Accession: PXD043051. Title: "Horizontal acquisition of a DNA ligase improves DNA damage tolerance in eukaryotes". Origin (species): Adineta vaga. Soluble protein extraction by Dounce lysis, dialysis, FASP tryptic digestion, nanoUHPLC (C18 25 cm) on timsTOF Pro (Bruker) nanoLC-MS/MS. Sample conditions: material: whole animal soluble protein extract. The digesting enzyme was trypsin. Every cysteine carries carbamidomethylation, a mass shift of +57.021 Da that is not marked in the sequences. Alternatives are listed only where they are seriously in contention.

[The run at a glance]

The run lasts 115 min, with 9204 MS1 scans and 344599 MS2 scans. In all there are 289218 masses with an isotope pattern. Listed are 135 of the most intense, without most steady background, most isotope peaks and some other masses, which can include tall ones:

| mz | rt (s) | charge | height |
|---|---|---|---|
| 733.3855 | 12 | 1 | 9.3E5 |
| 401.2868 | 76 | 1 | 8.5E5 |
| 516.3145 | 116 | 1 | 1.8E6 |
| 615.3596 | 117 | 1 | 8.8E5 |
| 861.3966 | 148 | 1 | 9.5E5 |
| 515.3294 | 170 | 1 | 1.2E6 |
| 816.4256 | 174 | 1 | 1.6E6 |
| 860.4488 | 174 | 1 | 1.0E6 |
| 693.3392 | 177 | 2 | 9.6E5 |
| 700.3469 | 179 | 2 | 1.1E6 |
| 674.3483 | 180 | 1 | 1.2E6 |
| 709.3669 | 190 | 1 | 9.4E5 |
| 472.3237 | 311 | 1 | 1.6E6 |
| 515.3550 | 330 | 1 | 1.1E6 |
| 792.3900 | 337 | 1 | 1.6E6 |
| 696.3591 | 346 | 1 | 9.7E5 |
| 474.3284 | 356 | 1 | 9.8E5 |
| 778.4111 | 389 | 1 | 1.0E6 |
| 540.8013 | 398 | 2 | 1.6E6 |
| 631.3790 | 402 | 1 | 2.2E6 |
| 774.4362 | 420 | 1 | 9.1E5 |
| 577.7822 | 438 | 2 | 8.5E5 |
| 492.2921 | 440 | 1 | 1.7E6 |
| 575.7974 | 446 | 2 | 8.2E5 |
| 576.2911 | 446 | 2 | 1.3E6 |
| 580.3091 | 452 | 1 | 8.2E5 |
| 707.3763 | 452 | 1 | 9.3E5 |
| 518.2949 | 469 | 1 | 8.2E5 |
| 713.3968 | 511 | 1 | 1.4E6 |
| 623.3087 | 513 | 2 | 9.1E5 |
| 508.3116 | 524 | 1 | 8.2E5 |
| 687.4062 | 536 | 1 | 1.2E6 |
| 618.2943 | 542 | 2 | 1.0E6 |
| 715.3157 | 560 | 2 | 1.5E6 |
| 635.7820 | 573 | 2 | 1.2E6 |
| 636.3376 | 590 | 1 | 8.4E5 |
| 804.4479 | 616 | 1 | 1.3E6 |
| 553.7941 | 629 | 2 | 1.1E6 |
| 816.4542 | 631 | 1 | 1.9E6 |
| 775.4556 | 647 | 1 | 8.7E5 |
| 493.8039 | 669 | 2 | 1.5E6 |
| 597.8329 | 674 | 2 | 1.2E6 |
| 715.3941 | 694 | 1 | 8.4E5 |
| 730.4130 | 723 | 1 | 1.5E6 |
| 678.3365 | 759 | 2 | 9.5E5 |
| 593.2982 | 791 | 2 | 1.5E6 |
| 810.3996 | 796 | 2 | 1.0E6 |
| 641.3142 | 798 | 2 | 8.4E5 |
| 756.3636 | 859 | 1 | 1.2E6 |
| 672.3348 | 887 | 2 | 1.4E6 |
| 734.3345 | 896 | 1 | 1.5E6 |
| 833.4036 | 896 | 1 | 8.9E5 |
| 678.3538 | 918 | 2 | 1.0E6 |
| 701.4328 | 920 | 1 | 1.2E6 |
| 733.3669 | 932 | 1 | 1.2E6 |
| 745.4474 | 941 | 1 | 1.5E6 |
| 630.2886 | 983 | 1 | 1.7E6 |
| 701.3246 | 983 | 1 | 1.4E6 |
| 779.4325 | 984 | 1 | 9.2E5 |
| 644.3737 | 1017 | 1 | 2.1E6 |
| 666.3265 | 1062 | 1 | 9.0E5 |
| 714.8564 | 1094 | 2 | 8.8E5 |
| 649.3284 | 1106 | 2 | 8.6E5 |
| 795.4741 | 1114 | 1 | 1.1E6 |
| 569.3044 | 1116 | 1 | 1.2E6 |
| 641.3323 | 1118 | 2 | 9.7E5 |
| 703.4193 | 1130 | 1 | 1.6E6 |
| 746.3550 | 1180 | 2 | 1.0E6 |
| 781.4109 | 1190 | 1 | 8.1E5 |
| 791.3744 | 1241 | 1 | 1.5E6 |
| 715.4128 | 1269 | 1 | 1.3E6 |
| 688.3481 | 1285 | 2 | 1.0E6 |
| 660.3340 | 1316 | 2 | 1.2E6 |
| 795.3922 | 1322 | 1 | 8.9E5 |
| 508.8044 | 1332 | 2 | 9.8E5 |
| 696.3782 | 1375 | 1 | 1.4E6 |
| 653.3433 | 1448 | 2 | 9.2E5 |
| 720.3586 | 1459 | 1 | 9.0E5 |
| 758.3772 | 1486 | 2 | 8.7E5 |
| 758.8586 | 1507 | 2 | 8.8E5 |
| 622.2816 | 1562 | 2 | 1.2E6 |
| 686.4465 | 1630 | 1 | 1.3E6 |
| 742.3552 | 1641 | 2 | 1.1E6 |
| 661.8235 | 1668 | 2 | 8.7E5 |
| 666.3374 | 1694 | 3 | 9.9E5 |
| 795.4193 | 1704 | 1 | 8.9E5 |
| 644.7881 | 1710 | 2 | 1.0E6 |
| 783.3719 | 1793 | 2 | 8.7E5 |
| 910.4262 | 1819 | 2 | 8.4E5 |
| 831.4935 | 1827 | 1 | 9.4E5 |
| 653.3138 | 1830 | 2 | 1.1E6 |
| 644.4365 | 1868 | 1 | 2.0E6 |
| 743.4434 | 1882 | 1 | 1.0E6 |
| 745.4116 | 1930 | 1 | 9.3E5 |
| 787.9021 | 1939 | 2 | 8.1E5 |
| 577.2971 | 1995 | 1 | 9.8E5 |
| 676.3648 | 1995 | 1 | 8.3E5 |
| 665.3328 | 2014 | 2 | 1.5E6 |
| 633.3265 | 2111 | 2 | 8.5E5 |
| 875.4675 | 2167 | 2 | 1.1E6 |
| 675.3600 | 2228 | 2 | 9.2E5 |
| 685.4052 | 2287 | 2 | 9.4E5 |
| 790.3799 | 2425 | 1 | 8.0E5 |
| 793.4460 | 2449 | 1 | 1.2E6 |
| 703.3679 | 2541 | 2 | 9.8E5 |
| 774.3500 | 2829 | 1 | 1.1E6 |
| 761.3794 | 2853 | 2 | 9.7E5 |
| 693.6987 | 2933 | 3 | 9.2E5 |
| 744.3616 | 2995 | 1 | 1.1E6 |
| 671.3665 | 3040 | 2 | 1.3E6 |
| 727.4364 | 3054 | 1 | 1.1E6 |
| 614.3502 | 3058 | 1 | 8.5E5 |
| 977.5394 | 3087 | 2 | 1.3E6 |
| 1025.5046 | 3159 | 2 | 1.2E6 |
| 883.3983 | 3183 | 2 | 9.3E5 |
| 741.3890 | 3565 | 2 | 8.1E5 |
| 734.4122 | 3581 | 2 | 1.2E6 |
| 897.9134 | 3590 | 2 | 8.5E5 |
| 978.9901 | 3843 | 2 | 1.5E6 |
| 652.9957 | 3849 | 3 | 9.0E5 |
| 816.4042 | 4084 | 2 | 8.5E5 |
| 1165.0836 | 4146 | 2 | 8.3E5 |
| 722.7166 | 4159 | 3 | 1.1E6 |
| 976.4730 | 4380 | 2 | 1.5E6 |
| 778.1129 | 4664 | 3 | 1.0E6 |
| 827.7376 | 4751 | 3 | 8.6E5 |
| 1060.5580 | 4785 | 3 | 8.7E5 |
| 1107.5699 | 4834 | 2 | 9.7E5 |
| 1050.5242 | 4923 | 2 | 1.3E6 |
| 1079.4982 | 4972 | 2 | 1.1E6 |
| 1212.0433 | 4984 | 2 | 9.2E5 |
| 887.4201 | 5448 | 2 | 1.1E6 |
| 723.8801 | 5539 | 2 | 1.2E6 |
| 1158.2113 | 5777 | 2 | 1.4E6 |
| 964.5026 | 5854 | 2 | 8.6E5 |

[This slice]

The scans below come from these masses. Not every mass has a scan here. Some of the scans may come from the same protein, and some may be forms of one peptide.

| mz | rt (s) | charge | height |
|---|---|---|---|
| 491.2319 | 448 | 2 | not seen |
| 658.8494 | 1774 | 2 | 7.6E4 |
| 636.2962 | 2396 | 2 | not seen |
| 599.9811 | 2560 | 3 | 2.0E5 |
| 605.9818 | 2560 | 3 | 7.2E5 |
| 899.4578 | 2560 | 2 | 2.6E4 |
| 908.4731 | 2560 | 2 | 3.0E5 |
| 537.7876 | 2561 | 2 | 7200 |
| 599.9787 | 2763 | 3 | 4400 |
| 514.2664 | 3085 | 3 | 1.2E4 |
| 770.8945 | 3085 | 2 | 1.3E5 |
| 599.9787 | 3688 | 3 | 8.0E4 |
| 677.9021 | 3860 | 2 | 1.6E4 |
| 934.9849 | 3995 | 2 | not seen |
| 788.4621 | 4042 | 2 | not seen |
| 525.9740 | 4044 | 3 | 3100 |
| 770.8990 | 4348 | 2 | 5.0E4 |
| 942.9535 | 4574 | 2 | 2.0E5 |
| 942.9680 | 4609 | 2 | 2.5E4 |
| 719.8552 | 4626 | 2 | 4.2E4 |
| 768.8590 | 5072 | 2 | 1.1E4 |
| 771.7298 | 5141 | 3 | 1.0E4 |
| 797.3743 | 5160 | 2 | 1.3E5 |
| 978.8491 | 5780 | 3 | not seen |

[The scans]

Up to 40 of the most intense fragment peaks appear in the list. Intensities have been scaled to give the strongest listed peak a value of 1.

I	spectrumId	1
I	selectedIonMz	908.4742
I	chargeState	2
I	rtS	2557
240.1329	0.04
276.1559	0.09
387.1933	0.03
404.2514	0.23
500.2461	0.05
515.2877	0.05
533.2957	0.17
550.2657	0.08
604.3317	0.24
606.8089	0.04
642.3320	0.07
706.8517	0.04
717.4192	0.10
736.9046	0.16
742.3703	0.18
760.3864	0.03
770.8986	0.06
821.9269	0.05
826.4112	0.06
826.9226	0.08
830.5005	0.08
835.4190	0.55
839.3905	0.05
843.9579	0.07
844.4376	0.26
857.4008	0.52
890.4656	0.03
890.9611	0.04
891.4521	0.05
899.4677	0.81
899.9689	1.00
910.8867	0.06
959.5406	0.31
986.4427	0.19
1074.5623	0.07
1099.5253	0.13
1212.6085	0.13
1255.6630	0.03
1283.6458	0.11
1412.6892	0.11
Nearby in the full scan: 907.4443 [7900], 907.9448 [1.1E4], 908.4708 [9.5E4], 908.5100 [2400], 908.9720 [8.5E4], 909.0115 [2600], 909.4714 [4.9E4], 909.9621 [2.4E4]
Assignments:
y2 276.1559
y3 404.2514
y4 533.2957
y5 604.3317
y6 717.4192
y7 830.5005
y8 959.5406
y9 1074.5623
y12++ 736.9046
y14++ 843.9579
b4 500.2461
b6 742.3703
b7 857.4008
b8 986.4427
b9 1099.5253
b9++ 550.2657
b10 1212.6085
b10++ 606.8089
b11 1283.6458
b11++ 642.3320
b12 1412.6892
b12++ 706.8517
b13++ 770.8986
b14++ 835.4190
y4-H2O 515.2877
b7-H2O 839.3905
b14-H2O++ 826.4112
a11 1255.6630
p-H2O++ 899.4677
p-NH3++ 899.9689
Putative IDs:
- EVDRLEDELLAEKEK, 0.99
Source protein: Tropomyosin (EDS130_LOCUS1051, A0A813N2Z0, Adineta ricciae)

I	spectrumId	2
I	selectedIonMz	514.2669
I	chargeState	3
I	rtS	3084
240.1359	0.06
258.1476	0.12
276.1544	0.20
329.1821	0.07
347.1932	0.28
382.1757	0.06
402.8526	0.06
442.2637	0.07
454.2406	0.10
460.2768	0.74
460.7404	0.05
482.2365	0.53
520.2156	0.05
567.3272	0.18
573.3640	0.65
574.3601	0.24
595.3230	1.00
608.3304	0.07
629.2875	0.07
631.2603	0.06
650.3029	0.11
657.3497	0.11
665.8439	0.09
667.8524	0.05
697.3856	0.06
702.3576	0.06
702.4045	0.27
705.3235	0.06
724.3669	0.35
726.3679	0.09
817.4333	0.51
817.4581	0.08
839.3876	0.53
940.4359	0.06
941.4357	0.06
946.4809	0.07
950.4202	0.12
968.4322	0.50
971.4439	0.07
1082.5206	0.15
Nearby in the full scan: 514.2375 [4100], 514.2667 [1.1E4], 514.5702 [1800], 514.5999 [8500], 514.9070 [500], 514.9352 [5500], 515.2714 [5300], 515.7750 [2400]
Assignments:
y2 276.1544
y3 347.1932
y4 460.2768
y5 573.3640
y6 702.4045
y7 817.4333
y8 946.4809
y10++ 608.3304
y11++ 665.8439
b4 482.2365
b5 595.3230
b6 724.3669
b7 839.3876
b8 968.4322
y2-H2O 258.1476
y3-H2O 329.1821
y4-H2O 442.2637
b8-H2O 950.4202
a4 454.2406
a5 567.3272
a8 940.4359
a8 M+1 941.4357
Putative IDs:
- (-18.01)-EVDRLEDELLAEK, 0.75
- another sequence or form, 0.25
Source protein: Tropomyosin (EDS130_LOCUS1051, A0A813N2Z0, Adineta ricciae), if the peptide is right

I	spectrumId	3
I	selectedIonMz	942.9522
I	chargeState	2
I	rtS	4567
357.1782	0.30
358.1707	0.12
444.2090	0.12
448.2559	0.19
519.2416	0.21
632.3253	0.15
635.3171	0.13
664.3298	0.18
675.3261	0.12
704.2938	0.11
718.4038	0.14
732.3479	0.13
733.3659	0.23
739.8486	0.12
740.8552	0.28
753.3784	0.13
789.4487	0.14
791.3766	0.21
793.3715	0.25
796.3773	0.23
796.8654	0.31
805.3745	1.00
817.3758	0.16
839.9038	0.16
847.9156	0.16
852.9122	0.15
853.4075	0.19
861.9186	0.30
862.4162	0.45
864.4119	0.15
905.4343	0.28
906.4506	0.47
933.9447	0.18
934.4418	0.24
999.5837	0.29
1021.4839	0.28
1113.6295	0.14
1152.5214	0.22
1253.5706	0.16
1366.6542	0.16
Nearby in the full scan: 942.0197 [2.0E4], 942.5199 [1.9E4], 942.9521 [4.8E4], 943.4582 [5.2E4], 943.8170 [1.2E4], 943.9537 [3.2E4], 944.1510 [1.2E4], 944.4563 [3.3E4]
Assignments:
y5 519.2416
y6 632.3253
y7 733.3659
y8 864.4119
b4 448.2559
b6 664.3298
b7 793.3715
b8 906.4506
b9 1021.4839
b10 1152.5214
b11 1253.5706
b12 1366.6542
b13++ 740.8552
b14++ 805.3745
b15++ 861.9186
b16++ 905.4343
b14-NH3++ 796.8654
b15-H2O++ 852.9122
b15-NH3++ 853.4075
p-H2O++ 933.9447
p-NH3++ 934.4418
int(LNE) 357.1782
int(NELS) 444.2090
b15++ M+1 862.4162
Putative IDs:
- YKGVSEELDMTLNELSG, 0.99
Source protein: Tropomyosin (EDS130_LOCUS1051, A0A813N2Z0, Adineta ricciae)

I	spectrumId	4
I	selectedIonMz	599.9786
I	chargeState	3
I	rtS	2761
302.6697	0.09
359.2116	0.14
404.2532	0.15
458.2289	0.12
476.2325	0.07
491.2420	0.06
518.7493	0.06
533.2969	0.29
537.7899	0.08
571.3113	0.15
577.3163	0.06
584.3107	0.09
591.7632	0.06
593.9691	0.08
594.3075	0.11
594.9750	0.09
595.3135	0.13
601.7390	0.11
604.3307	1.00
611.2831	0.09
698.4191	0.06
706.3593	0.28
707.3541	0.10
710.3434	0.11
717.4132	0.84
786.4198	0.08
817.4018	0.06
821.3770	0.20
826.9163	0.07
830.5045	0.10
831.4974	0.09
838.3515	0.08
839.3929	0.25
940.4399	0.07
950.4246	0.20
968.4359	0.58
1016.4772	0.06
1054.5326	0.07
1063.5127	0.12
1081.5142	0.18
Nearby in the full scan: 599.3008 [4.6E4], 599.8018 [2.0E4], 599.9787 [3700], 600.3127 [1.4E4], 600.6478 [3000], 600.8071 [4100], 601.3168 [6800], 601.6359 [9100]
Compared with scan 1, the neutral mass is about 18.02 Da lighter. The peaks in common include that scan's y3, y4, y5, y6 and y7. Shifted by that mass: that scan's b7 to 839.3929, b8 to 968.4359, b9 to 1081.5142.
Assignments:
y3 404.2532
y4 533.2969
y5 604.3307
y5++ 302.6697
y6 717.4132
y6++ 359.2116
y7 830.5045
y9++ 537.7899
b5 595.3135
b7 839.3929
b8 968.4359
b9 1081.5142
b5-H2O 577.3163
b6-H2O 706.3593
b7-H2O 821.3770
b8-H2O 950.4246
b9-H2O 1063.5127
b14-H2O++ 817.4018
a8 940.4399
p-H2O+++ 593.9691
p-NH3+++ 594.3075
int(AEKE) 458.2289
Putative IDs:
- (-18.01)-EVDRLEDELLAEKEK, 0.55
- another sequence or form, 0.45
Source protein: Tropomyosin (EDS130_LOCUS1051, A0A813N2Z0, Adineta ricciae), if the peptide is right

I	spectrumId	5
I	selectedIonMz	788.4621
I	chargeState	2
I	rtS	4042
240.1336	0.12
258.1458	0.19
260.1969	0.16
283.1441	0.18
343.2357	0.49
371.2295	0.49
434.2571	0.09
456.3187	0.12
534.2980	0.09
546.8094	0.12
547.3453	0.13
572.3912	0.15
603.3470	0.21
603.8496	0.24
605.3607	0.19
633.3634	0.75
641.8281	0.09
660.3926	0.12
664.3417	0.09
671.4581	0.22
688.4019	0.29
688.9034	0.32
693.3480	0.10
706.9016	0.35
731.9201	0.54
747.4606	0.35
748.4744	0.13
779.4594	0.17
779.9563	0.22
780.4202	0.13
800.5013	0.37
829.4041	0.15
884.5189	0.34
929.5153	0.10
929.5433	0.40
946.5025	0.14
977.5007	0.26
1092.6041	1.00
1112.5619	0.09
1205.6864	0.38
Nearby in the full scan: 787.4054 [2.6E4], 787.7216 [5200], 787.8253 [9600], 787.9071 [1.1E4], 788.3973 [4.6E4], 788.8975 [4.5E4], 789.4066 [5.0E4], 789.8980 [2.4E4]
Assignments:
y2 260.1969
y5 572.3912
y6 671.4581
y7 800.5013
y8 929.5433
y9 1092.6041
y9++ 546.8094
y10 1205.6864
y10++ 603.3470
y12++ 688.4019
y13++ 731.9201
b3 258.1458
b4 371.2295
b3-H2O 240.1336
b13-NH3++ 706.9016
a4 343.2357
p-H2O++ 779.4594
p-NH3++ 779.9563
y10++ M+1 603.8496
y12++ M+1 688.9034
Putative IDs:
- ISGLIYEEVRGVLK, 0.99
Source protein: Histone H4 (B2ZF72, Adineta vaga)

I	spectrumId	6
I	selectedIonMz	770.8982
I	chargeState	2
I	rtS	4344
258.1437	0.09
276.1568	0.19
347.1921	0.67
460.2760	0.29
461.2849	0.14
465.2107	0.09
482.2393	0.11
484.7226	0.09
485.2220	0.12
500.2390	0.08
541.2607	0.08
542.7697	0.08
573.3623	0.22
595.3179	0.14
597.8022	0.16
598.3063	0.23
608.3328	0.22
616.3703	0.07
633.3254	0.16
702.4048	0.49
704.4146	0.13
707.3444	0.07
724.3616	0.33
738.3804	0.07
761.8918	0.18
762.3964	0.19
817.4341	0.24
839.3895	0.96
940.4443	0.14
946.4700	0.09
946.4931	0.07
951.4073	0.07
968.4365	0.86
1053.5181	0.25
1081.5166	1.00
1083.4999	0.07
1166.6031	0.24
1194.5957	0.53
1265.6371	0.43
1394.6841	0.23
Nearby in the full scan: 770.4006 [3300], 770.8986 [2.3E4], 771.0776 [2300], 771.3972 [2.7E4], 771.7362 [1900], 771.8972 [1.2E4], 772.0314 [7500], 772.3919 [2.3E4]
Assignments:
y2 276.1568
y3 347.1921
y4 460.2760
y5 573.3623
y6 702.4048
y7 817.4341
y8 946.4700
y10++ 608.3328
b4 482.2393
b5 595.3179
b6 724.3616
b7 839.3895
b8 968.4365
b8++ 484.7226
b9 1081.5166
b9++ 541.2607
b10 1194.5957
b10++ 597.8022
b11 1265.6371
b11++ 633.3254
b12 1394.6841
y2-H2O 258.1437
b4-NH3 465.2107
b6-NH3 707.3444
b8-NH3 951.4073
a9 1053.5181
a10 1166.6031
p-H2O++ 761.8918
p-NH3++ 762.3964
b10++ M+1 598.3063
Putative IDs:
- (-18.01)-EVDRLEDELLAEK, 0.70
- another sequence or form, 0.30
Source protein: Tropomyosin (EDS130_LOCUS1051, A0A813N2Z0, Adineta ricciae), if the peptide is right

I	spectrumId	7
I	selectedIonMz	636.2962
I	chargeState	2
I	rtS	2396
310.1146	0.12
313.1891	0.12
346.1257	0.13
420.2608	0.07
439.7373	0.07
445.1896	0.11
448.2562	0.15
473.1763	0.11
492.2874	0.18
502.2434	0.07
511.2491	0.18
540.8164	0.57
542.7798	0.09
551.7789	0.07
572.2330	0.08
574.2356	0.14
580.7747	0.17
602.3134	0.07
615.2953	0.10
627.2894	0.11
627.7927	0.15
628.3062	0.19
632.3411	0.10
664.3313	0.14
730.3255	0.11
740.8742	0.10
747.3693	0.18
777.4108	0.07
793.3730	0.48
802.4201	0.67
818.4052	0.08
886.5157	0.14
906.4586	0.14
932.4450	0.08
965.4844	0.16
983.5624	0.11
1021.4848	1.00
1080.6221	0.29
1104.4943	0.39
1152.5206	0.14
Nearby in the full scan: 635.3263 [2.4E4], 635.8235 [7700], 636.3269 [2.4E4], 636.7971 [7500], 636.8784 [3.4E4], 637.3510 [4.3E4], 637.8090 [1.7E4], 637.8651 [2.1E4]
Against scan 3, the neutral mass is about 613.31 Da lighter. The peaks in common include that scan's b4, b6, b7, b8, b9 and b10.
Assignments:
b4 448.2562
b6 664.3313
b7 793.3730
b8 906.4586
b9 1021.4848
b9++ 511.2491
b10 1152.5206
b9-H2O++ 502.2434
a4 420.2608
p-H2O++ 627.2894
int(SEE) 346.1257
p-H2O++ M+1 627.7927
Putative IDs:
- YKGVSEELDMT, 0.99
Source protein: Tropomyosin (EDS130_LOCUS1051, A0A813N2Z0, Adineta ricciae)

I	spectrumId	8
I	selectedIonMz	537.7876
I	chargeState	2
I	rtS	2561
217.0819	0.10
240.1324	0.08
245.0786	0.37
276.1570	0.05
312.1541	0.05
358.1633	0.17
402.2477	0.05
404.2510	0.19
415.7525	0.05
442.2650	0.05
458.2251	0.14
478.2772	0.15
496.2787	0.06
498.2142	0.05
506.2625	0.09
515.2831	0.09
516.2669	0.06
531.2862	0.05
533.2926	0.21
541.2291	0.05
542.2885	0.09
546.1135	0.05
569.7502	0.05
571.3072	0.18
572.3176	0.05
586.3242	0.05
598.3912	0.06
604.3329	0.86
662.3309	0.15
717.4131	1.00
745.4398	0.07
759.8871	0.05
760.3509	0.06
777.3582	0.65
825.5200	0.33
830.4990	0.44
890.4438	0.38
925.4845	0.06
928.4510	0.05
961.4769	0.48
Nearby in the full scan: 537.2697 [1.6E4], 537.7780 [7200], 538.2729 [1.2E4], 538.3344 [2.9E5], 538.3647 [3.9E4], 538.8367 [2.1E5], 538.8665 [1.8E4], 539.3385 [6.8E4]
Relative to scan 1, this peptide measures about 741.37 Da lighter. Shared peaks include that scan's y2, y3, y4, y5, y6 and y7.
Assignments:
y2 276.1570
y3 404.2510
y4 533.2926
y5 604.3329
y6 717.4131
y7 830.4990
y7++ 415.7525
b2 245.0786
b3 358.1633
b5 542.2885
b8 928.4510
y4-H2O 515.2831
y4-NH3 516.2669
y5-H2O 586.3242
a2 217.0819
int(LAEK) 442.2650
int(AEKE) 458.2251
Putative IDs:
- DELLAEKEK, 0.99
Source protein: Tropomyosin (EDS130_LOCUS1051, A0A813N2Z0, Adineta ricciae)

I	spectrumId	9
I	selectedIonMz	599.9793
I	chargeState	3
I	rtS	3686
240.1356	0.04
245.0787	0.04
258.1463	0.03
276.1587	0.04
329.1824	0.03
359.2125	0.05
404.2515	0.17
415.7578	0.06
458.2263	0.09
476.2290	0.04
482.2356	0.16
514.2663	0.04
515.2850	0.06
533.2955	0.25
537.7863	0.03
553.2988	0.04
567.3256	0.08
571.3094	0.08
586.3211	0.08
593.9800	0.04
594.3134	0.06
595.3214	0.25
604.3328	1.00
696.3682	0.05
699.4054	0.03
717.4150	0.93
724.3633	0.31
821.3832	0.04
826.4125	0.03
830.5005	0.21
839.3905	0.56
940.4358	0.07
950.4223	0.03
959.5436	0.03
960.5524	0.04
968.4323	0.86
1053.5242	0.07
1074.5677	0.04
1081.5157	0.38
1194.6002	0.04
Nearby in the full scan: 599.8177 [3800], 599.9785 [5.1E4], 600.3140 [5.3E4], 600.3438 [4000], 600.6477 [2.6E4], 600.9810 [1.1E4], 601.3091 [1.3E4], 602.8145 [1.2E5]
Assignments:
y2 276.1587
y3 404.2515
y4 533.2955
y5 604.3328
y6 717.4150
y6++ 359.2125
y7 830.5005
y7++ 415.7578
y8 959.5436
y9 1074.5677
y9++ 537.7863
b4 482.2356
b5 595.3214
b6 724.3633
b7 839.3905
b8 968.4323
b9 1081.5157
b10 1194.6002
b14++ 826.4125
y2-H2O 258.1463
y4-H2O 515.2850
y5-H2O 586.3211
y6-H2O 699.4054
b7-H2O 821.3832
b8-H2O 950.4223
a5 567.3256
a6 696.3682
a8 940.4358
a9 1053.5242
p-H2O+++ 593.9800
int(ED) 245.0787
int(AEK) 329.1824
int(AEKE) 458.2263
int(RLED) 514.2663
p-H2O+++ M+1 594.3134
y8 M+1 960.5524
Putative IDs:
- EVD(-18.01)RLEDELLAEKEK, 0.35
- E(-18.01)VDRLEDELLAEKEK, 0.30
- EVDRLE(-18.01)DELLAEKEK, 0.25
- another sequence or form, 0.10
Source protein: Tropomyosin (EDS130_LOCUS1051, A0A813N2Z0, Adineta ricciae)

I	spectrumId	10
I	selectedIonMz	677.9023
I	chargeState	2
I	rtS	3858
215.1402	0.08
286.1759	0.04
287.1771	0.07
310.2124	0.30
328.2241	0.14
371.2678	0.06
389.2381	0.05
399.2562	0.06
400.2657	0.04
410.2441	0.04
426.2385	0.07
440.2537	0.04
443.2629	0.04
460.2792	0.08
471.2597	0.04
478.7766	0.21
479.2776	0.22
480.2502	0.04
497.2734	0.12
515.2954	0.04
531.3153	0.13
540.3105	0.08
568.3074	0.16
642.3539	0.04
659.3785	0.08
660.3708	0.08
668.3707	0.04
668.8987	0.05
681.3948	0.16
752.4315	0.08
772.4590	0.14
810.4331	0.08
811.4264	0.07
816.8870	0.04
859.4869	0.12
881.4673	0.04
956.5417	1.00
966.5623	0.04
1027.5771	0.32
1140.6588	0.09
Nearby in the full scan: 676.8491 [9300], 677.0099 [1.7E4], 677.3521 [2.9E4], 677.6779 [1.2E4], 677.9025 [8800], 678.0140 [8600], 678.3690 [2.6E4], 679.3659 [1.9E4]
Assignments: -
Putative IDs: unassigned

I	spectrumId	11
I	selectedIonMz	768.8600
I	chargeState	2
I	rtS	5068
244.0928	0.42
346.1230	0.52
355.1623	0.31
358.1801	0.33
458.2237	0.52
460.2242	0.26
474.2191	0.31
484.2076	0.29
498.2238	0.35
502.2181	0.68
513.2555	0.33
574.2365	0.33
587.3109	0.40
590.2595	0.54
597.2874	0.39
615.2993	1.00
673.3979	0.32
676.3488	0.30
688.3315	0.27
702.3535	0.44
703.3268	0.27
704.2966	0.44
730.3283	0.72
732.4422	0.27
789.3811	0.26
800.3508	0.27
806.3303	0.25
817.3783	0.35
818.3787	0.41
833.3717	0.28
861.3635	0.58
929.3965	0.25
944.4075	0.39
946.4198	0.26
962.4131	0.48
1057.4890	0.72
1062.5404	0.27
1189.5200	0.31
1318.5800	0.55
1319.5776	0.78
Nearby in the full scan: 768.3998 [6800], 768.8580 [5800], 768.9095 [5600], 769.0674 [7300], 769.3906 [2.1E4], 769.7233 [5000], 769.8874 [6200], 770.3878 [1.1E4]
Assignments:
y6 676.3488
b5 502.2181
b6 615.2993
b7 730.3283
b8 861.3635
b9 962.4131
b12 1318.5800
y7-H2O 789.3811
b4-H2O 355.1623
b5-H2O 484.2076
b6-H2O 597.2874
b9-H2O 944.4075
b10-H2O 1057.4890
a5 474.2191
a8 833.3717
int(NE) 244.0928
int(SEE) 346.1230
int(TLNE) 458.2237
int(MTLN) 460.2242
b12 M+1 1319.5776
Putative IDs:
- GVSEELDMTLNELS, 0.99
Source protein: Tropomyosin (EDS130_LOCUS1051, A0A813N2Z0, Adineta ricciae)

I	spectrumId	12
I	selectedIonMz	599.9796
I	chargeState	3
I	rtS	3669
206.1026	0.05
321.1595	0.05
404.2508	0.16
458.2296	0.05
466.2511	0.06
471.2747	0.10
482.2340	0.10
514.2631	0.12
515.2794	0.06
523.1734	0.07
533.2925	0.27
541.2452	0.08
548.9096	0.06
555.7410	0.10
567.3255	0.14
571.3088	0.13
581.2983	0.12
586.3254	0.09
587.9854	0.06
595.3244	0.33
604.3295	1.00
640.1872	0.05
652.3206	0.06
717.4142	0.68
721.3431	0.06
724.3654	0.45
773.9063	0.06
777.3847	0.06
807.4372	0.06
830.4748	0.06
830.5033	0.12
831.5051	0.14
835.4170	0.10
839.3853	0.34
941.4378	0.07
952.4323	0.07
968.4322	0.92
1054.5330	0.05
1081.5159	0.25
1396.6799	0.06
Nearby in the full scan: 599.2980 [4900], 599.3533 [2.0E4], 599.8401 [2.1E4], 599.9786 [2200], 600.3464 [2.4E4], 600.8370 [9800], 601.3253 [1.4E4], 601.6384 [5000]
Assignments:
y3 404.2508
y4 533.2925
y5 604.3295
y6 717.4142
y7 830.5033
b4 482.2340
b5 595.3244
b6 724.3654
b7 839.3853
b8 968.4322
b9 1081.5159
y4-H2O 515.2794
y5-H2O 586.3254
a5 567.3255
int(RLED) 514.2631
Putative IDs:
- EVD(-18.01)RLEDELLAEKEK, 0.25
- E(-18.01)VDRLEDELLAEKEK, 0.25
- EVDRLE(-18.01)DELLAEKEK, 0.20
- EVDRLEDE(-18.01)LLAEKEK, 0.10
- another sequence or form, 0.20
Source protein: Tropomyosin (EDS130_LOCUS1051, A0A813N2Z0, Adineta ricciae), if the peptide is right

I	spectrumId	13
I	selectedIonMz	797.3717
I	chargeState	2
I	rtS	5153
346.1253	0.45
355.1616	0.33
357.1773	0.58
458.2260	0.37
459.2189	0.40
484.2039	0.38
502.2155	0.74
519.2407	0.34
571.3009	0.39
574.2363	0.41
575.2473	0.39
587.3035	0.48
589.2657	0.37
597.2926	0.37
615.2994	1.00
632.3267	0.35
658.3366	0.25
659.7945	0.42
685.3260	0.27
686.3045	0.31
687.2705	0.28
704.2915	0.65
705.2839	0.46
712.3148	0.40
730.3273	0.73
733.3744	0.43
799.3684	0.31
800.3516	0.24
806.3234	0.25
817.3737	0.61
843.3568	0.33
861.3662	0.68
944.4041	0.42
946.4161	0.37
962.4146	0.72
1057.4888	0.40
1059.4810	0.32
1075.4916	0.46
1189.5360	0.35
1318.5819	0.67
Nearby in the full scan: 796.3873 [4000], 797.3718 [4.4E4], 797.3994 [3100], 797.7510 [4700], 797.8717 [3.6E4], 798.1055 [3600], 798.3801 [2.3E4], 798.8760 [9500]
Against scan 11, the neutral mass is about 57.02 Da heavier. Shared peaks include scan 11's b5, b6, b7, b8, b9 and b12. Moved by the same mass: that scan's y6 to 733.3744 (y7 here).
Assignments:
y5 519.2407
y6 632.3267
y7 733.3744
b5 502.2155
b6 615.2994
b7 730.3273
b8 861.3662
b9 962.4146
b10 1075.4916
b11 1189.5360
b12 1318.5819
b4-H2O 355.1616
b5-H2O 484.2039
b6-H2O 597.2926
b7-H2O 712.3148
b8-H2O 843.3568
b9-H2O 944.4041
b10-H2O 1057.4888
a6 587.3035
int(SEE) 346.1253
int(LNE) 357.1773
int(TLNE) 458.2260
Putative IDs:
- GVSEELDMTLNELSG, 0.99
Source protein: Tropomyosin (EDS130_LOCUS1051, A0A813N2Z0, Adineta ricciae)

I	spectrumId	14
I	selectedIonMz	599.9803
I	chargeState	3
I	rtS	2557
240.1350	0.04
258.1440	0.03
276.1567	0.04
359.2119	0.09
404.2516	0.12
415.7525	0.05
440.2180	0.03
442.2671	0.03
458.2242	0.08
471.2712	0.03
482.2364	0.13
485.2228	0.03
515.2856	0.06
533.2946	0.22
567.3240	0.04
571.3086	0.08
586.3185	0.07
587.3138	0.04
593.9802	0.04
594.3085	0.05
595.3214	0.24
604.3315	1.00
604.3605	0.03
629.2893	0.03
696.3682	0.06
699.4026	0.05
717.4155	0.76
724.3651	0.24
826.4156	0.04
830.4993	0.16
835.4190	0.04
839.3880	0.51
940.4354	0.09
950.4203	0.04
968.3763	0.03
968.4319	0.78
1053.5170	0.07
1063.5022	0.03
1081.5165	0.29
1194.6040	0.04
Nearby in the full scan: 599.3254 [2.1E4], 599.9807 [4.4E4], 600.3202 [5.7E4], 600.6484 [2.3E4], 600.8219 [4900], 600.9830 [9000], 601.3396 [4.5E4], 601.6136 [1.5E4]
Compared with scan 1, the neutral mass is about 18.01 Da lighter. Shared peaks include that scan's y2, y3, y4, y5, y6 and y7. Shifted by that mass: scan 1's b4 to 482.2364, b6 to 724.3651, b7 to 839.3880, b8 to 968.4319, b9 to 1081.5165.
Assignments:
y2 276.1567
y3 404.2516
y4 533.2946
y5 604.3315
y6 717.4155
y6++ 359.2119
y7 830.4993
y7++ 415.7525
b4 482.2364
b5 595.3214
b6 724.3651
b7 839.3880
b8 968.4319
b9 1081.5165
b10 1194.6040
b14++ 826.4156
y2-H2O 258.1440
y4-H2O 515.2856
y5-H2O 586.3185
y6-H2O 699.4026
y8-H2O++ 471.2712
b8-H2O 950.4203
b9-H2O 1063.5022
a5 567.3240
a6 696.3682
a8 940.4354
a9 1053.5170
p-H2O+++ 593.9802
p-NH3+++ 594.3085
int(LAEK) 442.2671
int(AEKE) 458.2242
Putative IDs:
- (-18.01)-EVDRLEDELLAEKEK, 0.75
- another sequence or form, 0.25
Source protein: Tropomyosin (EDS130_LOCUS1051, A0A813N2Z0, Adineta ricciae), if the peptide is right

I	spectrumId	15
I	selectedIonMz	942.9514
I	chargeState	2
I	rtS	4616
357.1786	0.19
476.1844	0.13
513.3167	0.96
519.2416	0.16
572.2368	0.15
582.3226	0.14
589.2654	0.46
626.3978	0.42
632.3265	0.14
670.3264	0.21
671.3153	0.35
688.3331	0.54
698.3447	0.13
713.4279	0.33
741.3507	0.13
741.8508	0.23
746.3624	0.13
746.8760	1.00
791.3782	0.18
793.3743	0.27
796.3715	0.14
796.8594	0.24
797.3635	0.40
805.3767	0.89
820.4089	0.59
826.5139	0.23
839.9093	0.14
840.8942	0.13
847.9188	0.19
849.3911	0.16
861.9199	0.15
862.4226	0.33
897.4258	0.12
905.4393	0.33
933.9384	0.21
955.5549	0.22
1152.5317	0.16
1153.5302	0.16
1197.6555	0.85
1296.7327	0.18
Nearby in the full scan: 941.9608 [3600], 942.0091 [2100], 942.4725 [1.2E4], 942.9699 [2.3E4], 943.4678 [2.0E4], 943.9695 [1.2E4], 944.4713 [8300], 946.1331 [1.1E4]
The same precursor as scan 3. Shared peaks include that scan's b7, b10, b14++, b15++, b16++, y5 and y6.
Assignments:
y5 519.2416
y6 632.3265
b7 793.3743
b10 1152.5317
b14++ 805.3767
b15++ 861.9199
b16++ 905.4393
b14-H2O++ 796.3715
b14-NH3++ 796.8594
p-H2O++ 933.9384
int(LNE) 357.1786
b14-NH3++ M+1 797.3635
b10 M+1 1153.5302
Putative IDs:
- YKGVSEELDMTLNELSG, 0.90
Source protein: Tropomyosin (EDS130_LOCUS1051, A0A813N2Z0, Adineta ricciae)

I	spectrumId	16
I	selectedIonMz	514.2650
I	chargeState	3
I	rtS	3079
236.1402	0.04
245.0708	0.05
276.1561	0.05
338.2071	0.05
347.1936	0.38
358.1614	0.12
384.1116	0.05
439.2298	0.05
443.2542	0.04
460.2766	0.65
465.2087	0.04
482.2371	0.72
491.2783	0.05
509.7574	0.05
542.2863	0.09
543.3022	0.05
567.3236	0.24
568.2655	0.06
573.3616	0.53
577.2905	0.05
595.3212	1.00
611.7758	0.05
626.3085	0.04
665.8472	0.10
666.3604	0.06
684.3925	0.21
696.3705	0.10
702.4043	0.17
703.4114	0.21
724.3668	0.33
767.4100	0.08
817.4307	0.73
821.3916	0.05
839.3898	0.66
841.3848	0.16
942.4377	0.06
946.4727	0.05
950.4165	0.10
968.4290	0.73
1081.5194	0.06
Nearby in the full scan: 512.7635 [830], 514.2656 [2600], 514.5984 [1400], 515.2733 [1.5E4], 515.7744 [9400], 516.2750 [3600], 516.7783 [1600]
Assignments:
y2 276.1561
y3 347.1936
y4 460.2766
y5 573.3616
y6 702.4043
y7 817.4307
y8 946.4727
y11++ 665.8472
b4 482.2371
b5 595.3212
b6 724.3668
b7 839.3898
b8 968.4290
b9 1081.5194
y4-NH3 443.2542
y6-H2O 684.3925
b4-NH3 465.2087
b8-H2O 950.4165
a5 567.3236
a6 696.3705
int(LED) 358.1614
Putative IDs:
- (-18.01)-EVDRLEDELLAEK, 0.75
- another sequence or form, 0.25
Source protein: Tropomyosin (EDS130_LOCUS1051, A0A813N2Z0, Adineta ricciae), if the peptide is right

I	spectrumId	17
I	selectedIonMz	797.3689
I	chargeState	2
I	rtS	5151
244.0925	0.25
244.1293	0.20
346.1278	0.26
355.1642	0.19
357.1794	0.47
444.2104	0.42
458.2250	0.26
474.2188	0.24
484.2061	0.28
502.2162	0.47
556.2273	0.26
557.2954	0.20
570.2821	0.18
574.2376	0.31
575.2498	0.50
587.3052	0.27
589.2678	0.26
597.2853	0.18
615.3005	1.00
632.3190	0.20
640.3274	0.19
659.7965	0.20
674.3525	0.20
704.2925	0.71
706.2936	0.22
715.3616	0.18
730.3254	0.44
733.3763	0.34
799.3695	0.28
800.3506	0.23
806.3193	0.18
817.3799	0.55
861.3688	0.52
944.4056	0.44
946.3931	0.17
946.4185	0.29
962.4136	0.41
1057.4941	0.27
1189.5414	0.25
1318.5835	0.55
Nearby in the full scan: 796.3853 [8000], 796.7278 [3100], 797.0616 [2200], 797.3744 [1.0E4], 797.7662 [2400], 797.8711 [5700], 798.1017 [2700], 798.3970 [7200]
The same precursor as scan 13 and at about the same time. The peaks in common include that scan's b6, b7, b8, b9, b11, b12, y6 and y7.
Assignments:
y6 632.3190
y7 733.3763
b3 244.1293
b5 502.2162
b6 615.3005
b7 730.3254
b8 861.3688
b9 962.4136
b11 1189.5414
b12 1318.5835
y7-H2O 715.3616
b4-H2O 355.1642
b5-H2O 484.2061
b6-H2O 597.2853
b9-H2O 944.4056
b10-H2O 1057.4941
a5 474.2188
a6 587.3052
int(NE) 244.0925
int(SEE) 346.1278
int(LNE) 357.1794
int(NELS) 444.2104
int(TLNE) 458.2250
Putative IDs:
- GVSEELDMTLNELSG, 0.99
Source protein: Tropomyosin (EDS130_LOCUS1051, A0A813N2Z0, Adineta ricciae)

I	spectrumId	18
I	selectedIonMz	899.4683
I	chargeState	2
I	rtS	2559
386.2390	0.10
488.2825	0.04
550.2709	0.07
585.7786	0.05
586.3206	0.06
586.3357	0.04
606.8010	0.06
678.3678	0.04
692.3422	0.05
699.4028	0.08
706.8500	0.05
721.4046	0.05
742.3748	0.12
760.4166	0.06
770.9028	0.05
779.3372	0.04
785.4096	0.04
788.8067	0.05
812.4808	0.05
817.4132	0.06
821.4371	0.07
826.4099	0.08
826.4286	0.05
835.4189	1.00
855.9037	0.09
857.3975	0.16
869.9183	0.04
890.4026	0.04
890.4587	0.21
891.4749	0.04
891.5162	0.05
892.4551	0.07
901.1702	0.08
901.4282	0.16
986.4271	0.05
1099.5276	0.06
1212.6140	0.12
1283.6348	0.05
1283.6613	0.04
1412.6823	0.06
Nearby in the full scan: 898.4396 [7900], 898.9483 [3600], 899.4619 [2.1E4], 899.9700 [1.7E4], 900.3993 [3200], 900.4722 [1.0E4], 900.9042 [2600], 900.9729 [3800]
Compared with scan 1, the neutral mass is about 18.01 Da lighter. Shared peaks include that scan's b9, b9++, b10, b10++, b11, b12, b12++ and b13++. Shifted by that mass, divided by the ion's charge: scan 1's b14++ to 826.4099, y3 to 386.2390, y5 to 586.3206, y6 to 699.4028, y7 to 812.4808.
Assignments:
y3 386.2390
y5 586.3206
y6 699.4028
y7 812.4808
y13++ 785.4096
b6 742.3748
b7 857.3975
b8 986.4271
b9 1099.5276
b9++ 550.2709
b10 1212.6140
b10++ 606.8010
b11 1283.6348
b12 1412.6823
b12++ 706.8500
b13++ 770.9028
b14++ 826.4099
y14-NH3++ 826.4286
b14-H2O++ 817.4132
p-H2O++ 890.4587
Putative IDs:
- EVDRLEDELLAEKE(-18.01)K, 0.75
- another sequence or form, 0.25
Source protein: Tropomyosin (EDS130_LOCUS1051, A0A813N2Z0, Adineta ricciae), if the peptide is right

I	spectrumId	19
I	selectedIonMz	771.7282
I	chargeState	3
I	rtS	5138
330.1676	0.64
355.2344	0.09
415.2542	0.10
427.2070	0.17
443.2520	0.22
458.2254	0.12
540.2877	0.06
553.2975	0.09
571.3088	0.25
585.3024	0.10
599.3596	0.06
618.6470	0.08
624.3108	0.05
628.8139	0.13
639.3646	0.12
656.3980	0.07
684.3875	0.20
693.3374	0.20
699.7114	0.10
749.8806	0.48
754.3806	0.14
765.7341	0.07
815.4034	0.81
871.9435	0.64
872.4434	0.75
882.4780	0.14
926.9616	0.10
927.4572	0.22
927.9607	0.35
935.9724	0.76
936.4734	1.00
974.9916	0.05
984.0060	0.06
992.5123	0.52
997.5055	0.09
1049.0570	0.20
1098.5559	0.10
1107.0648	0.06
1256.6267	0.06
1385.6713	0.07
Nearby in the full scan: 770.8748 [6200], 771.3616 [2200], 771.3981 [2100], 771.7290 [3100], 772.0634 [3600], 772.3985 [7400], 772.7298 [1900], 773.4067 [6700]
Assignments:
y3 427.2070
y4 540.2877
y5 639.3646
y6 754.3806
y7 882.4780
y8 997.5055
y9 1098.5559
y10++ 585.3024
y11 1256.6267
y11++ 628.8139
y12 1385.6713
y12++ 693.3374
y13++ 749.8806
y14++ 815.4034
y15++ 871.9435
y16++ 935.9724
y17++ 992.5123
y18++ 1049.0570
y18+++ 699.7114
b3 330.1676
b4 443.2520
b5 571.3088
b6 684.3875
y16-H2O++ 926.9616
y16-NH3++ 927.4572
y17-NH3++ 984.0060
b5-H2O 553.2975
a4 415.2542
a6 656.3980
p-H2O+++ 765.7341
int(LLQ) 355.2344
int(DKDV) 458.2254
y15++ M+1 872.4434
y16-NH3++ M+1 927.9607
y16++ M+1 936.4734
Putative IDs:
- TDLLQLMLESATDKDVIHDR, 0.99
Source protein: Cytochrome P450 (XAT740_LOCUS49564, A0A816BU36, Adineta ricciae)

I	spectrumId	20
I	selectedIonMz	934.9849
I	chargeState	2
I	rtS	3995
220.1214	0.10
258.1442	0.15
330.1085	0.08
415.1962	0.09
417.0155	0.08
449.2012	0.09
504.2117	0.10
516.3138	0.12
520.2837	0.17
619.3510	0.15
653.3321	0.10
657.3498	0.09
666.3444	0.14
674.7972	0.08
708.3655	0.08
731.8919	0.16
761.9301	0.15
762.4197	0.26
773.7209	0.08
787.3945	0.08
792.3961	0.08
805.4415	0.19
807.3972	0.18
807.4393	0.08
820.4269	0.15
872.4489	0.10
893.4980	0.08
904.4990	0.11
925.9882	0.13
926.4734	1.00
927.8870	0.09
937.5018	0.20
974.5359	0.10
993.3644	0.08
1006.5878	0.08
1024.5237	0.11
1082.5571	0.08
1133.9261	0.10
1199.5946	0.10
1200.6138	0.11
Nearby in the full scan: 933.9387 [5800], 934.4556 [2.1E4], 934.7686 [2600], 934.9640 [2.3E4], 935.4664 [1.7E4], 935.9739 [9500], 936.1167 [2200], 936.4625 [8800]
Assignments:
y4 520.2837
y5 619.3510
y10 1199.5946
y13++ 761.9301
y14++ 805.4415
b13++ 731.8919
y2-H2O 258.1442
b3-NH3 330.1085
b6-NH3 653.3321
b12-H2O++ 666.3444
p-H2O++ 925.9882
p-NH3++ 926.4734
Putative IDs:
- QMSPLIHQSIDVLMEK, 0.90
Source protein: Cytochrome P450 (XAT740_LOCUS49564, A0A816BU36, Adineta ricciae)

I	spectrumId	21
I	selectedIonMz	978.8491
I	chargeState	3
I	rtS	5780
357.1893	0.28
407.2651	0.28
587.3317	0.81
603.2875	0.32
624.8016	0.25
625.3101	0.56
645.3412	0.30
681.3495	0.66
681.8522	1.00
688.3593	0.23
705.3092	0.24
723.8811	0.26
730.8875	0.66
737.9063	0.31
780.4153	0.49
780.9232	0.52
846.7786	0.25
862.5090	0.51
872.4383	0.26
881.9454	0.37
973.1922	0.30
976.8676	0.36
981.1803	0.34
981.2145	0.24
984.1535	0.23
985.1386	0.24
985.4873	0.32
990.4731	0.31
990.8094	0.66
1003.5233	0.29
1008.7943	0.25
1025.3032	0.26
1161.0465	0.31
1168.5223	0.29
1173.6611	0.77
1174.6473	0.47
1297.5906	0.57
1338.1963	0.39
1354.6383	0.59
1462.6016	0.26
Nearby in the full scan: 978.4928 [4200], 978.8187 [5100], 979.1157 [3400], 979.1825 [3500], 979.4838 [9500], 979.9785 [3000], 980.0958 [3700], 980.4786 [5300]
Assignments:
y3 407.2651
y7 862.5090
y10 1173.6611
y10++ 587.3317
y12++ 688.3593
y13++ 737.9063
b11++ 624.8016
b12++ 681.3495
b13++ 730.8875
b14++ 780.4153
b24++ 1338.1963
b16-H2O++ 872.4383
b12++ M+1 681.8522
b14++ M+1 780.9232
Putative IDs:
- IFGYFEGHSPILVVSDPDVLQDVFIK, 0.90
Source protein: Cytochrome P450 (XAT740_LOCUS49564, A0A816BU36, Adineta ricciae)

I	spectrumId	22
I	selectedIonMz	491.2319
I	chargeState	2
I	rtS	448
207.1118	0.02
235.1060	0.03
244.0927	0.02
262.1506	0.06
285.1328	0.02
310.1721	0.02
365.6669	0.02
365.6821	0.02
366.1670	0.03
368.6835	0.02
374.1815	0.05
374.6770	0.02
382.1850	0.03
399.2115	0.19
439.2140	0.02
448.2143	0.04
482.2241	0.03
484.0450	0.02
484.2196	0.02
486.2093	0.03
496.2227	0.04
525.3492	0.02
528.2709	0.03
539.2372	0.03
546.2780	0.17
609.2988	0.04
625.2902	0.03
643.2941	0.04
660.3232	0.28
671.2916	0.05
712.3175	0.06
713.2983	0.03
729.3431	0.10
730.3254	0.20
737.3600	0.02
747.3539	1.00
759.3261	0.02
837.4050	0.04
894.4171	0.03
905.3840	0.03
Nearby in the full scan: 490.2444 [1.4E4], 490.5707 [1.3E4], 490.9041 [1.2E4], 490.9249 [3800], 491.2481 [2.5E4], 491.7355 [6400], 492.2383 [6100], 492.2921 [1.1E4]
Assignments:
y2 262.1506
y3 399.2115
y4 546.2780
y5 660.3232
y6 747.3539
y6++ 374.1815
y7 894.4171
b2 235.1060
y3-NH3 382.1850
y4-H2O 528.2709
y5-NH3 643.2941
y6-H2O 729.3431
y6-NH3 730.3254
y6-NH3++ 365.6669
a2 207.1118
p-H2O++ 482.2241
int(FH) 285.1328
int(SNFH) 486.2093
int(FSNF) 496.2227
Putative IDs:
- SFSNFHSR, 0.99
Source protein: Cytochrome P450 (XAT740_LOCUS49564, A0A816BU36, Adineta ricciae)

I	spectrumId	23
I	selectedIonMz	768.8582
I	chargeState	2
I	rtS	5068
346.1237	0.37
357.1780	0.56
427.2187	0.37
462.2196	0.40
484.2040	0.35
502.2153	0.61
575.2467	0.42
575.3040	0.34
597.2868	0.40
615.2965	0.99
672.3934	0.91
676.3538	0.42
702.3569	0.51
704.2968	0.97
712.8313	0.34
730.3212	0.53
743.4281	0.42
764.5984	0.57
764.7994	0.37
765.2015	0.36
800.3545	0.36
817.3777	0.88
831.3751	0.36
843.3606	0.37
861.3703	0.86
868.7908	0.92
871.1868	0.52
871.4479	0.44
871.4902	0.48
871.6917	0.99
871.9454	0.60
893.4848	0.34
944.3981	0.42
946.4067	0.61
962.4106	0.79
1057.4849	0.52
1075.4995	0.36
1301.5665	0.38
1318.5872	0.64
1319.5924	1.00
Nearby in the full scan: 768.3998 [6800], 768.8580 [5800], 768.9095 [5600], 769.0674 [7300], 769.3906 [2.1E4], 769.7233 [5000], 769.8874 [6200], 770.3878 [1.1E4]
Same precursor as scan 11 and at about the same time. Shared peaks include scan 11's b5, b6, b7, b8, b9, b12 and y6.
Assignments:
y4 462.2196
y5 575.3040
y6 676.3538
b5 502.2153
b6 615.2965
b7 730.3212
b8 861.3703
b9 962.4106
b10 1075.4995
b12 1318.5872
b5-H2O 484.2040
b6-H2O 597.2868
b8-H2O 843.3606
b9-H2O 944.3981
b10-H2O 1057.4849
b12-NH3 1301.5665
int(SEE) 346.1237
int(LNE) 357.1780
b12 M+1 1319.5924
Putative IDs:
- GVSEELDMTLNELS, 0.99
Source protein: Tropomyosin (EDS130_LOCUS1051, A0A813N2Z0, Adineta ricciae)

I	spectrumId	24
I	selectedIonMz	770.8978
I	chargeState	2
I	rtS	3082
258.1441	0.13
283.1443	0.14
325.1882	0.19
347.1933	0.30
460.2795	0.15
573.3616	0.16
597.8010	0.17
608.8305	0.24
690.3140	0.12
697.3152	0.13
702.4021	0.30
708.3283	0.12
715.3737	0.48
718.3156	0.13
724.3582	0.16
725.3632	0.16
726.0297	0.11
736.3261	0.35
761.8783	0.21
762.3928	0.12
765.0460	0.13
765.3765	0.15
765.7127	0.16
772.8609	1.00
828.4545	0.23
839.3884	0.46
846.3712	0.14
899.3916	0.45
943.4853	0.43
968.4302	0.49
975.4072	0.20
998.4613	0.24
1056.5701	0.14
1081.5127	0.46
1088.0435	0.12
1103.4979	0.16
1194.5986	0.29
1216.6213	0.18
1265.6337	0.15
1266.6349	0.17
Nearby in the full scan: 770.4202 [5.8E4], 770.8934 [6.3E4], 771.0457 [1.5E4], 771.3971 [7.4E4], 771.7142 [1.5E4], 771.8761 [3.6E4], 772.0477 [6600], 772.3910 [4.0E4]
Assignments:
y3 347.1933
y4 460.2795
y5 573.3616
y6 702.4021
y12++ 715.3737
b6 724.3582
b7 839.3884
b8 968.4302
b9 1081.5127
b10 1194.5986
b10++ 597.8010
b11 1265.6337
y2-H2O 258.1441
p-NH3++ 762.3928
b11 M+1 1266.6349
Putative IDs:
- (-18.01)-EVDRLEDELLAEK, 0.75
- another sequence or form, 0.25
Source protein: Tropomyosin (EDS130_LOCUS1051, A0A813N2Z0, Adineta ricciae), if the peptide is right

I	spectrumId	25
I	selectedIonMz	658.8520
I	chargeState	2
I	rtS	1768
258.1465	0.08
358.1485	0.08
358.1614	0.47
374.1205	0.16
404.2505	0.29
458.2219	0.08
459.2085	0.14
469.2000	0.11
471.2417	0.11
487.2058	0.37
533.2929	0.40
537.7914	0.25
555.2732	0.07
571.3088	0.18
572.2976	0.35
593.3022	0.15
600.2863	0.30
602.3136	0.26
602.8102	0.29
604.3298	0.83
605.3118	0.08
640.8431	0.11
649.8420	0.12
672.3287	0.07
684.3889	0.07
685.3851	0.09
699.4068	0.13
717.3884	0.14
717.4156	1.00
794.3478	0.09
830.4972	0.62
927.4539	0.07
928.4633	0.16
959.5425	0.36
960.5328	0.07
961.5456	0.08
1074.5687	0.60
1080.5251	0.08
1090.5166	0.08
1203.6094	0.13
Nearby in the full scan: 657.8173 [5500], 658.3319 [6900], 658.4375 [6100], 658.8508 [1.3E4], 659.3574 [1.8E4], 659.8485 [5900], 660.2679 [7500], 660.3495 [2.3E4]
Compared with scan 8, the neutral mass is about 242.13 Da heavier. The peaks in common include that scan's y3, y4, y5, y6 and y7. Moved by the same mass: that scan's b2 to 487.2058 (b4 here), b3 to 600.2863 (b5 here).
Assignments:
y3 404.2505
y4 533.2929
y5 604.3298
y6 717.4156
y7 830.4972
y8 959.5425
y9 1074.5687
y9++ 537.7914
y10 1203.6094
y10++ 602.3136
b3 358.1614
b4 487.2058
b5 600.2863
y2-H2O 258.1465
y6-H2O 699.4068
y10-H2O++ 593.3022
a4 459.2085
p-H2O++ 649.8420
int(EDE) 374.1205
int(AEKE) 458.2219
int(DELL) 471.2417
y10++ M+1 602.8102
Putative IDs:
- LEDELLAEKEK, 0.99
Source protein: Tropomyosin (EDS130_LOCUS1051, A0A813N2Z0, Adineta ricciae)

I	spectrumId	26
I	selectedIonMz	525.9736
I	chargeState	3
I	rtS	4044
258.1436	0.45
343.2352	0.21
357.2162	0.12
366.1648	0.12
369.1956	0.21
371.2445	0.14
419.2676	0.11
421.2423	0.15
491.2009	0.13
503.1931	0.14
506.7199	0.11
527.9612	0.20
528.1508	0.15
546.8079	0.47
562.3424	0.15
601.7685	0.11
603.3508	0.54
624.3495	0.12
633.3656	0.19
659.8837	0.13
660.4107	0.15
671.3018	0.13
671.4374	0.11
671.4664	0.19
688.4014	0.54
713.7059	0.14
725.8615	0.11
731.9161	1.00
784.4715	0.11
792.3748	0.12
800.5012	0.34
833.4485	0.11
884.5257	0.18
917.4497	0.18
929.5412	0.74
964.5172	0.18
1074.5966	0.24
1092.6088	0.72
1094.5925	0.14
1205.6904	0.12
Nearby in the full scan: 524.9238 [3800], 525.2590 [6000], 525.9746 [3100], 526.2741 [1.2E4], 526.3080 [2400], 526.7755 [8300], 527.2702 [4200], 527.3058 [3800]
The same neutral mass as scan 5, at another charge and at about the same time. The peaks in common include that scan's y7, y8, y9, y9++, y10, y10++, y12++ and y13++.
Assignments:
y6 671.4664
y7 800.5012
y8 929.5412
y9 1092.6088
y9++ 546.8079
y10 1205.6904
y10++ 603.3508
y11++ 659.8837
y12++ 688.4014
y13++ 731.9161
b3 258.1436
y9-H2O 1074.5966
Putative IDs:
- ISGLIYEEVRGVLK, 0.99
Source protein: Histone H4 (B2ZF72, Adineta vaga)

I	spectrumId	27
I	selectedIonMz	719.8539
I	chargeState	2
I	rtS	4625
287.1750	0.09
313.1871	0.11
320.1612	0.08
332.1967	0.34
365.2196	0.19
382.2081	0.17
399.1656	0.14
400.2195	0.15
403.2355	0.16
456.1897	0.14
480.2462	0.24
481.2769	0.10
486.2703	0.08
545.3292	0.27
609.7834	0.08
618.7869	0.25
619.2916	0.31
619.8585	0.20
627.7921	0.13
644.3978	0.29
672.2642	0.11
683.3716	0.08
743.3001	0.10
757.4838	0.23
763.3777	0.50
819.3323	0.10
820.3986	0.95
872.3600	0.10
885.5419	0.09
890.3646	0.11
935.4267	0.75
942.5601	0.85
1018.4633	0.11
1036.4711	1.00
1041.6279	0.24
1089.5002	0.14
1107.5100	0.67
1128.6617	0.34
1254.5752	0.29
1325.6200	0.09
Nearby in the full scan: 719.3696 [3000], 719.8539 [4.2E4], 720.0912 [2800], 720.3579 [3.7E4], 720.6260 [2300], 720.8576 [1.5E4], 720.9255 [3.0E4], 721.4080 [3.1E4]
Assignments:
y3 365.2196
y4 480.2462
y6 763.3777
y7 820.3986
y8 935.4267
y9 1036.4711
y10 1107.5100
y11 1254.5752
y11++ 627.7921
y12 1325.6200
b3 332.1967
b4 403.2355
y9-H2O 1018.4633
y10-H2O 1089.5002
y11-H2O++ 618.7869
b5-H2O 486.2703
int(FAT) 320.1612
int(PWD) 399.1656
int(DGPW) 456.1897
y11-H2O++ M+1 619.2916
Putative IDs:
- LAFATDGPWDFAK, 0.99
Source protein: Exonuclease domain-containing protein (XAT740_LOCUS16536, A0A814LJ70, Adineta ricciae)

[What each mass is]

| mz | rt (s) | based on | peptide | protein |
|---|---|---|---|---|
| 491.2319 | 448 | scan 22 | SFSNFHSR | Cytochrome P450 (A0A816BU36) |
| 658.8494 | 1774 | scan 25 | LEDELLAEKEK | Tropomyosin (A0A813N2Z0) |
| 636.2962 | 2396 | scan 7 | YKGVSEELDMT | Tropomyosin (A0A813N2Z0) |
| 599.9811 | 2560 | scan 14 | (-18.01)-EVDRLEDELLAEKEK (uncertain) | Tropomyosin (A0A813N2Z0), if the peptide is right |
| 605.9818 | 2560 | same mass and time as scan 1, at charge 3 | EVDRLEDELLAEKEK | Tropomyosin (A0A813N2Z0) |
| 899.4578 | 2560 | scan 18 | EVDRLEDELLAEKE(-18.01)K (uncertain) | Tropomyosin (A0A813N2Z0), if the peptide is right |
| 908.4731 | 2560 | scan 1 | EVDRLEDELLAEKEK | Tropomyosin (A0A813N2Z0) |
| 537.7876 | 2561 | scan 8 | DELLAEKEK | Tropomyosin (A0A813N2Z0) |
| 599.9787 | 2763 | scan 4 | (-18.01)-EVDRLEDELLAEKEK (uncertain) | Tropomyosin (A0A813N2Z0), if the peptide is right |
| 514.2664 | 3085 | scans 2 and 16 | (-18.01)-EVDRLEDELLAEK (uncertain) | Tropomyosin (A0A813N2Z0), if the peptide is right |
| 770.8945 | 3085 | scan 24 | (-18.01)-EVDRLEDELLAEK (uncertain) | Tropomyosin (A0A813N2Z0), if the peptide is right |
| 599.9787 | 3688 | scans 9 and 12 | EVD(-18.01)RLEDELLAEKEK (site uncertain) | Tropomyosin (A0A813N2Z0) |
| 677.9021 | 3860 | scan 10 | unknown | - |
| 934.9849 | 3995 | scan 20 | QMSPLIHQSIDVLMEK | Cytochrome P450 (A0A816BU36) |
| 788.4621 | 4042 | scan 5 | ISGLIYEEVRGVLK | Histone H4 (B2ZF72) |
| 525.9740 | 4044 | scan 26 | ISGLIYEEVRGVLK | Histone H4 (B2ZF72) |
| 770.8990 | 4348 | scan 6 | (-18.01)-EVDRLEDELLAEK (uncertain) | Tropomyosin (A0A813N2Z0), if the peptide is right |
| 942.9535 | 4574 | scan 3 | YKGVSEELDMTLNELSG | Tropomyosin (A0A813N2Z0) |
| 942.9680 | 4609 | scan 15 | YKGVSEELDMTLNELSG | Tropomyosin (A0A813N2Z0) |
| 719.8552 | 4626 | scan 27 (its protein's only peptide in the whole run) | LAFATDGPWDFAK | Exonuclease domain-containing protein (A0A814LJ70) (rests on one peptide) |
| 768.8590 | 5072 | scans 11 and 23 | GVSEELDMTLNELS | Tropomyosin (A0A813N2Z0) |
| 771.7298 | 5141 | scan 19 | TDLLQLMLESATDKDVIHDR | Cytochrome P450 (A0A816BU36) |
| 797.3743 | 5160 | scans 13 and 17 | GVSEELDMTLNELSG | Tropomyosin (A0A813N2Z0) |
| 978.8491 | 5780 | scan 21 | IFGYFEGHSPILVVSDPDVLQDVFIK | Cytochrome P450 (A0A816BU36) |

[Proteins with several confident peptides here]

- Scans 1, 3, 7, 8, 9, 11, 13, 15, 17, 23 and 25: 7 peptides of Tropomyosin (EDS130_LOCUS1051, A0A813N2Z0, Adineta ricciae). These scans cover residues 262-293 of its 294 residues. Scans 2, 4, 6, 12, 14, 16, 18 and 24 may belong here too.
- Scans 19, 20, 21 and 22: 4 peptides of Cytochrome P450 (XAT740_LOCUS49564, A0A816BU36, Adineta ricciae). These scans cover residues 70-103, 144-159 and 285-304 of its 464 residues.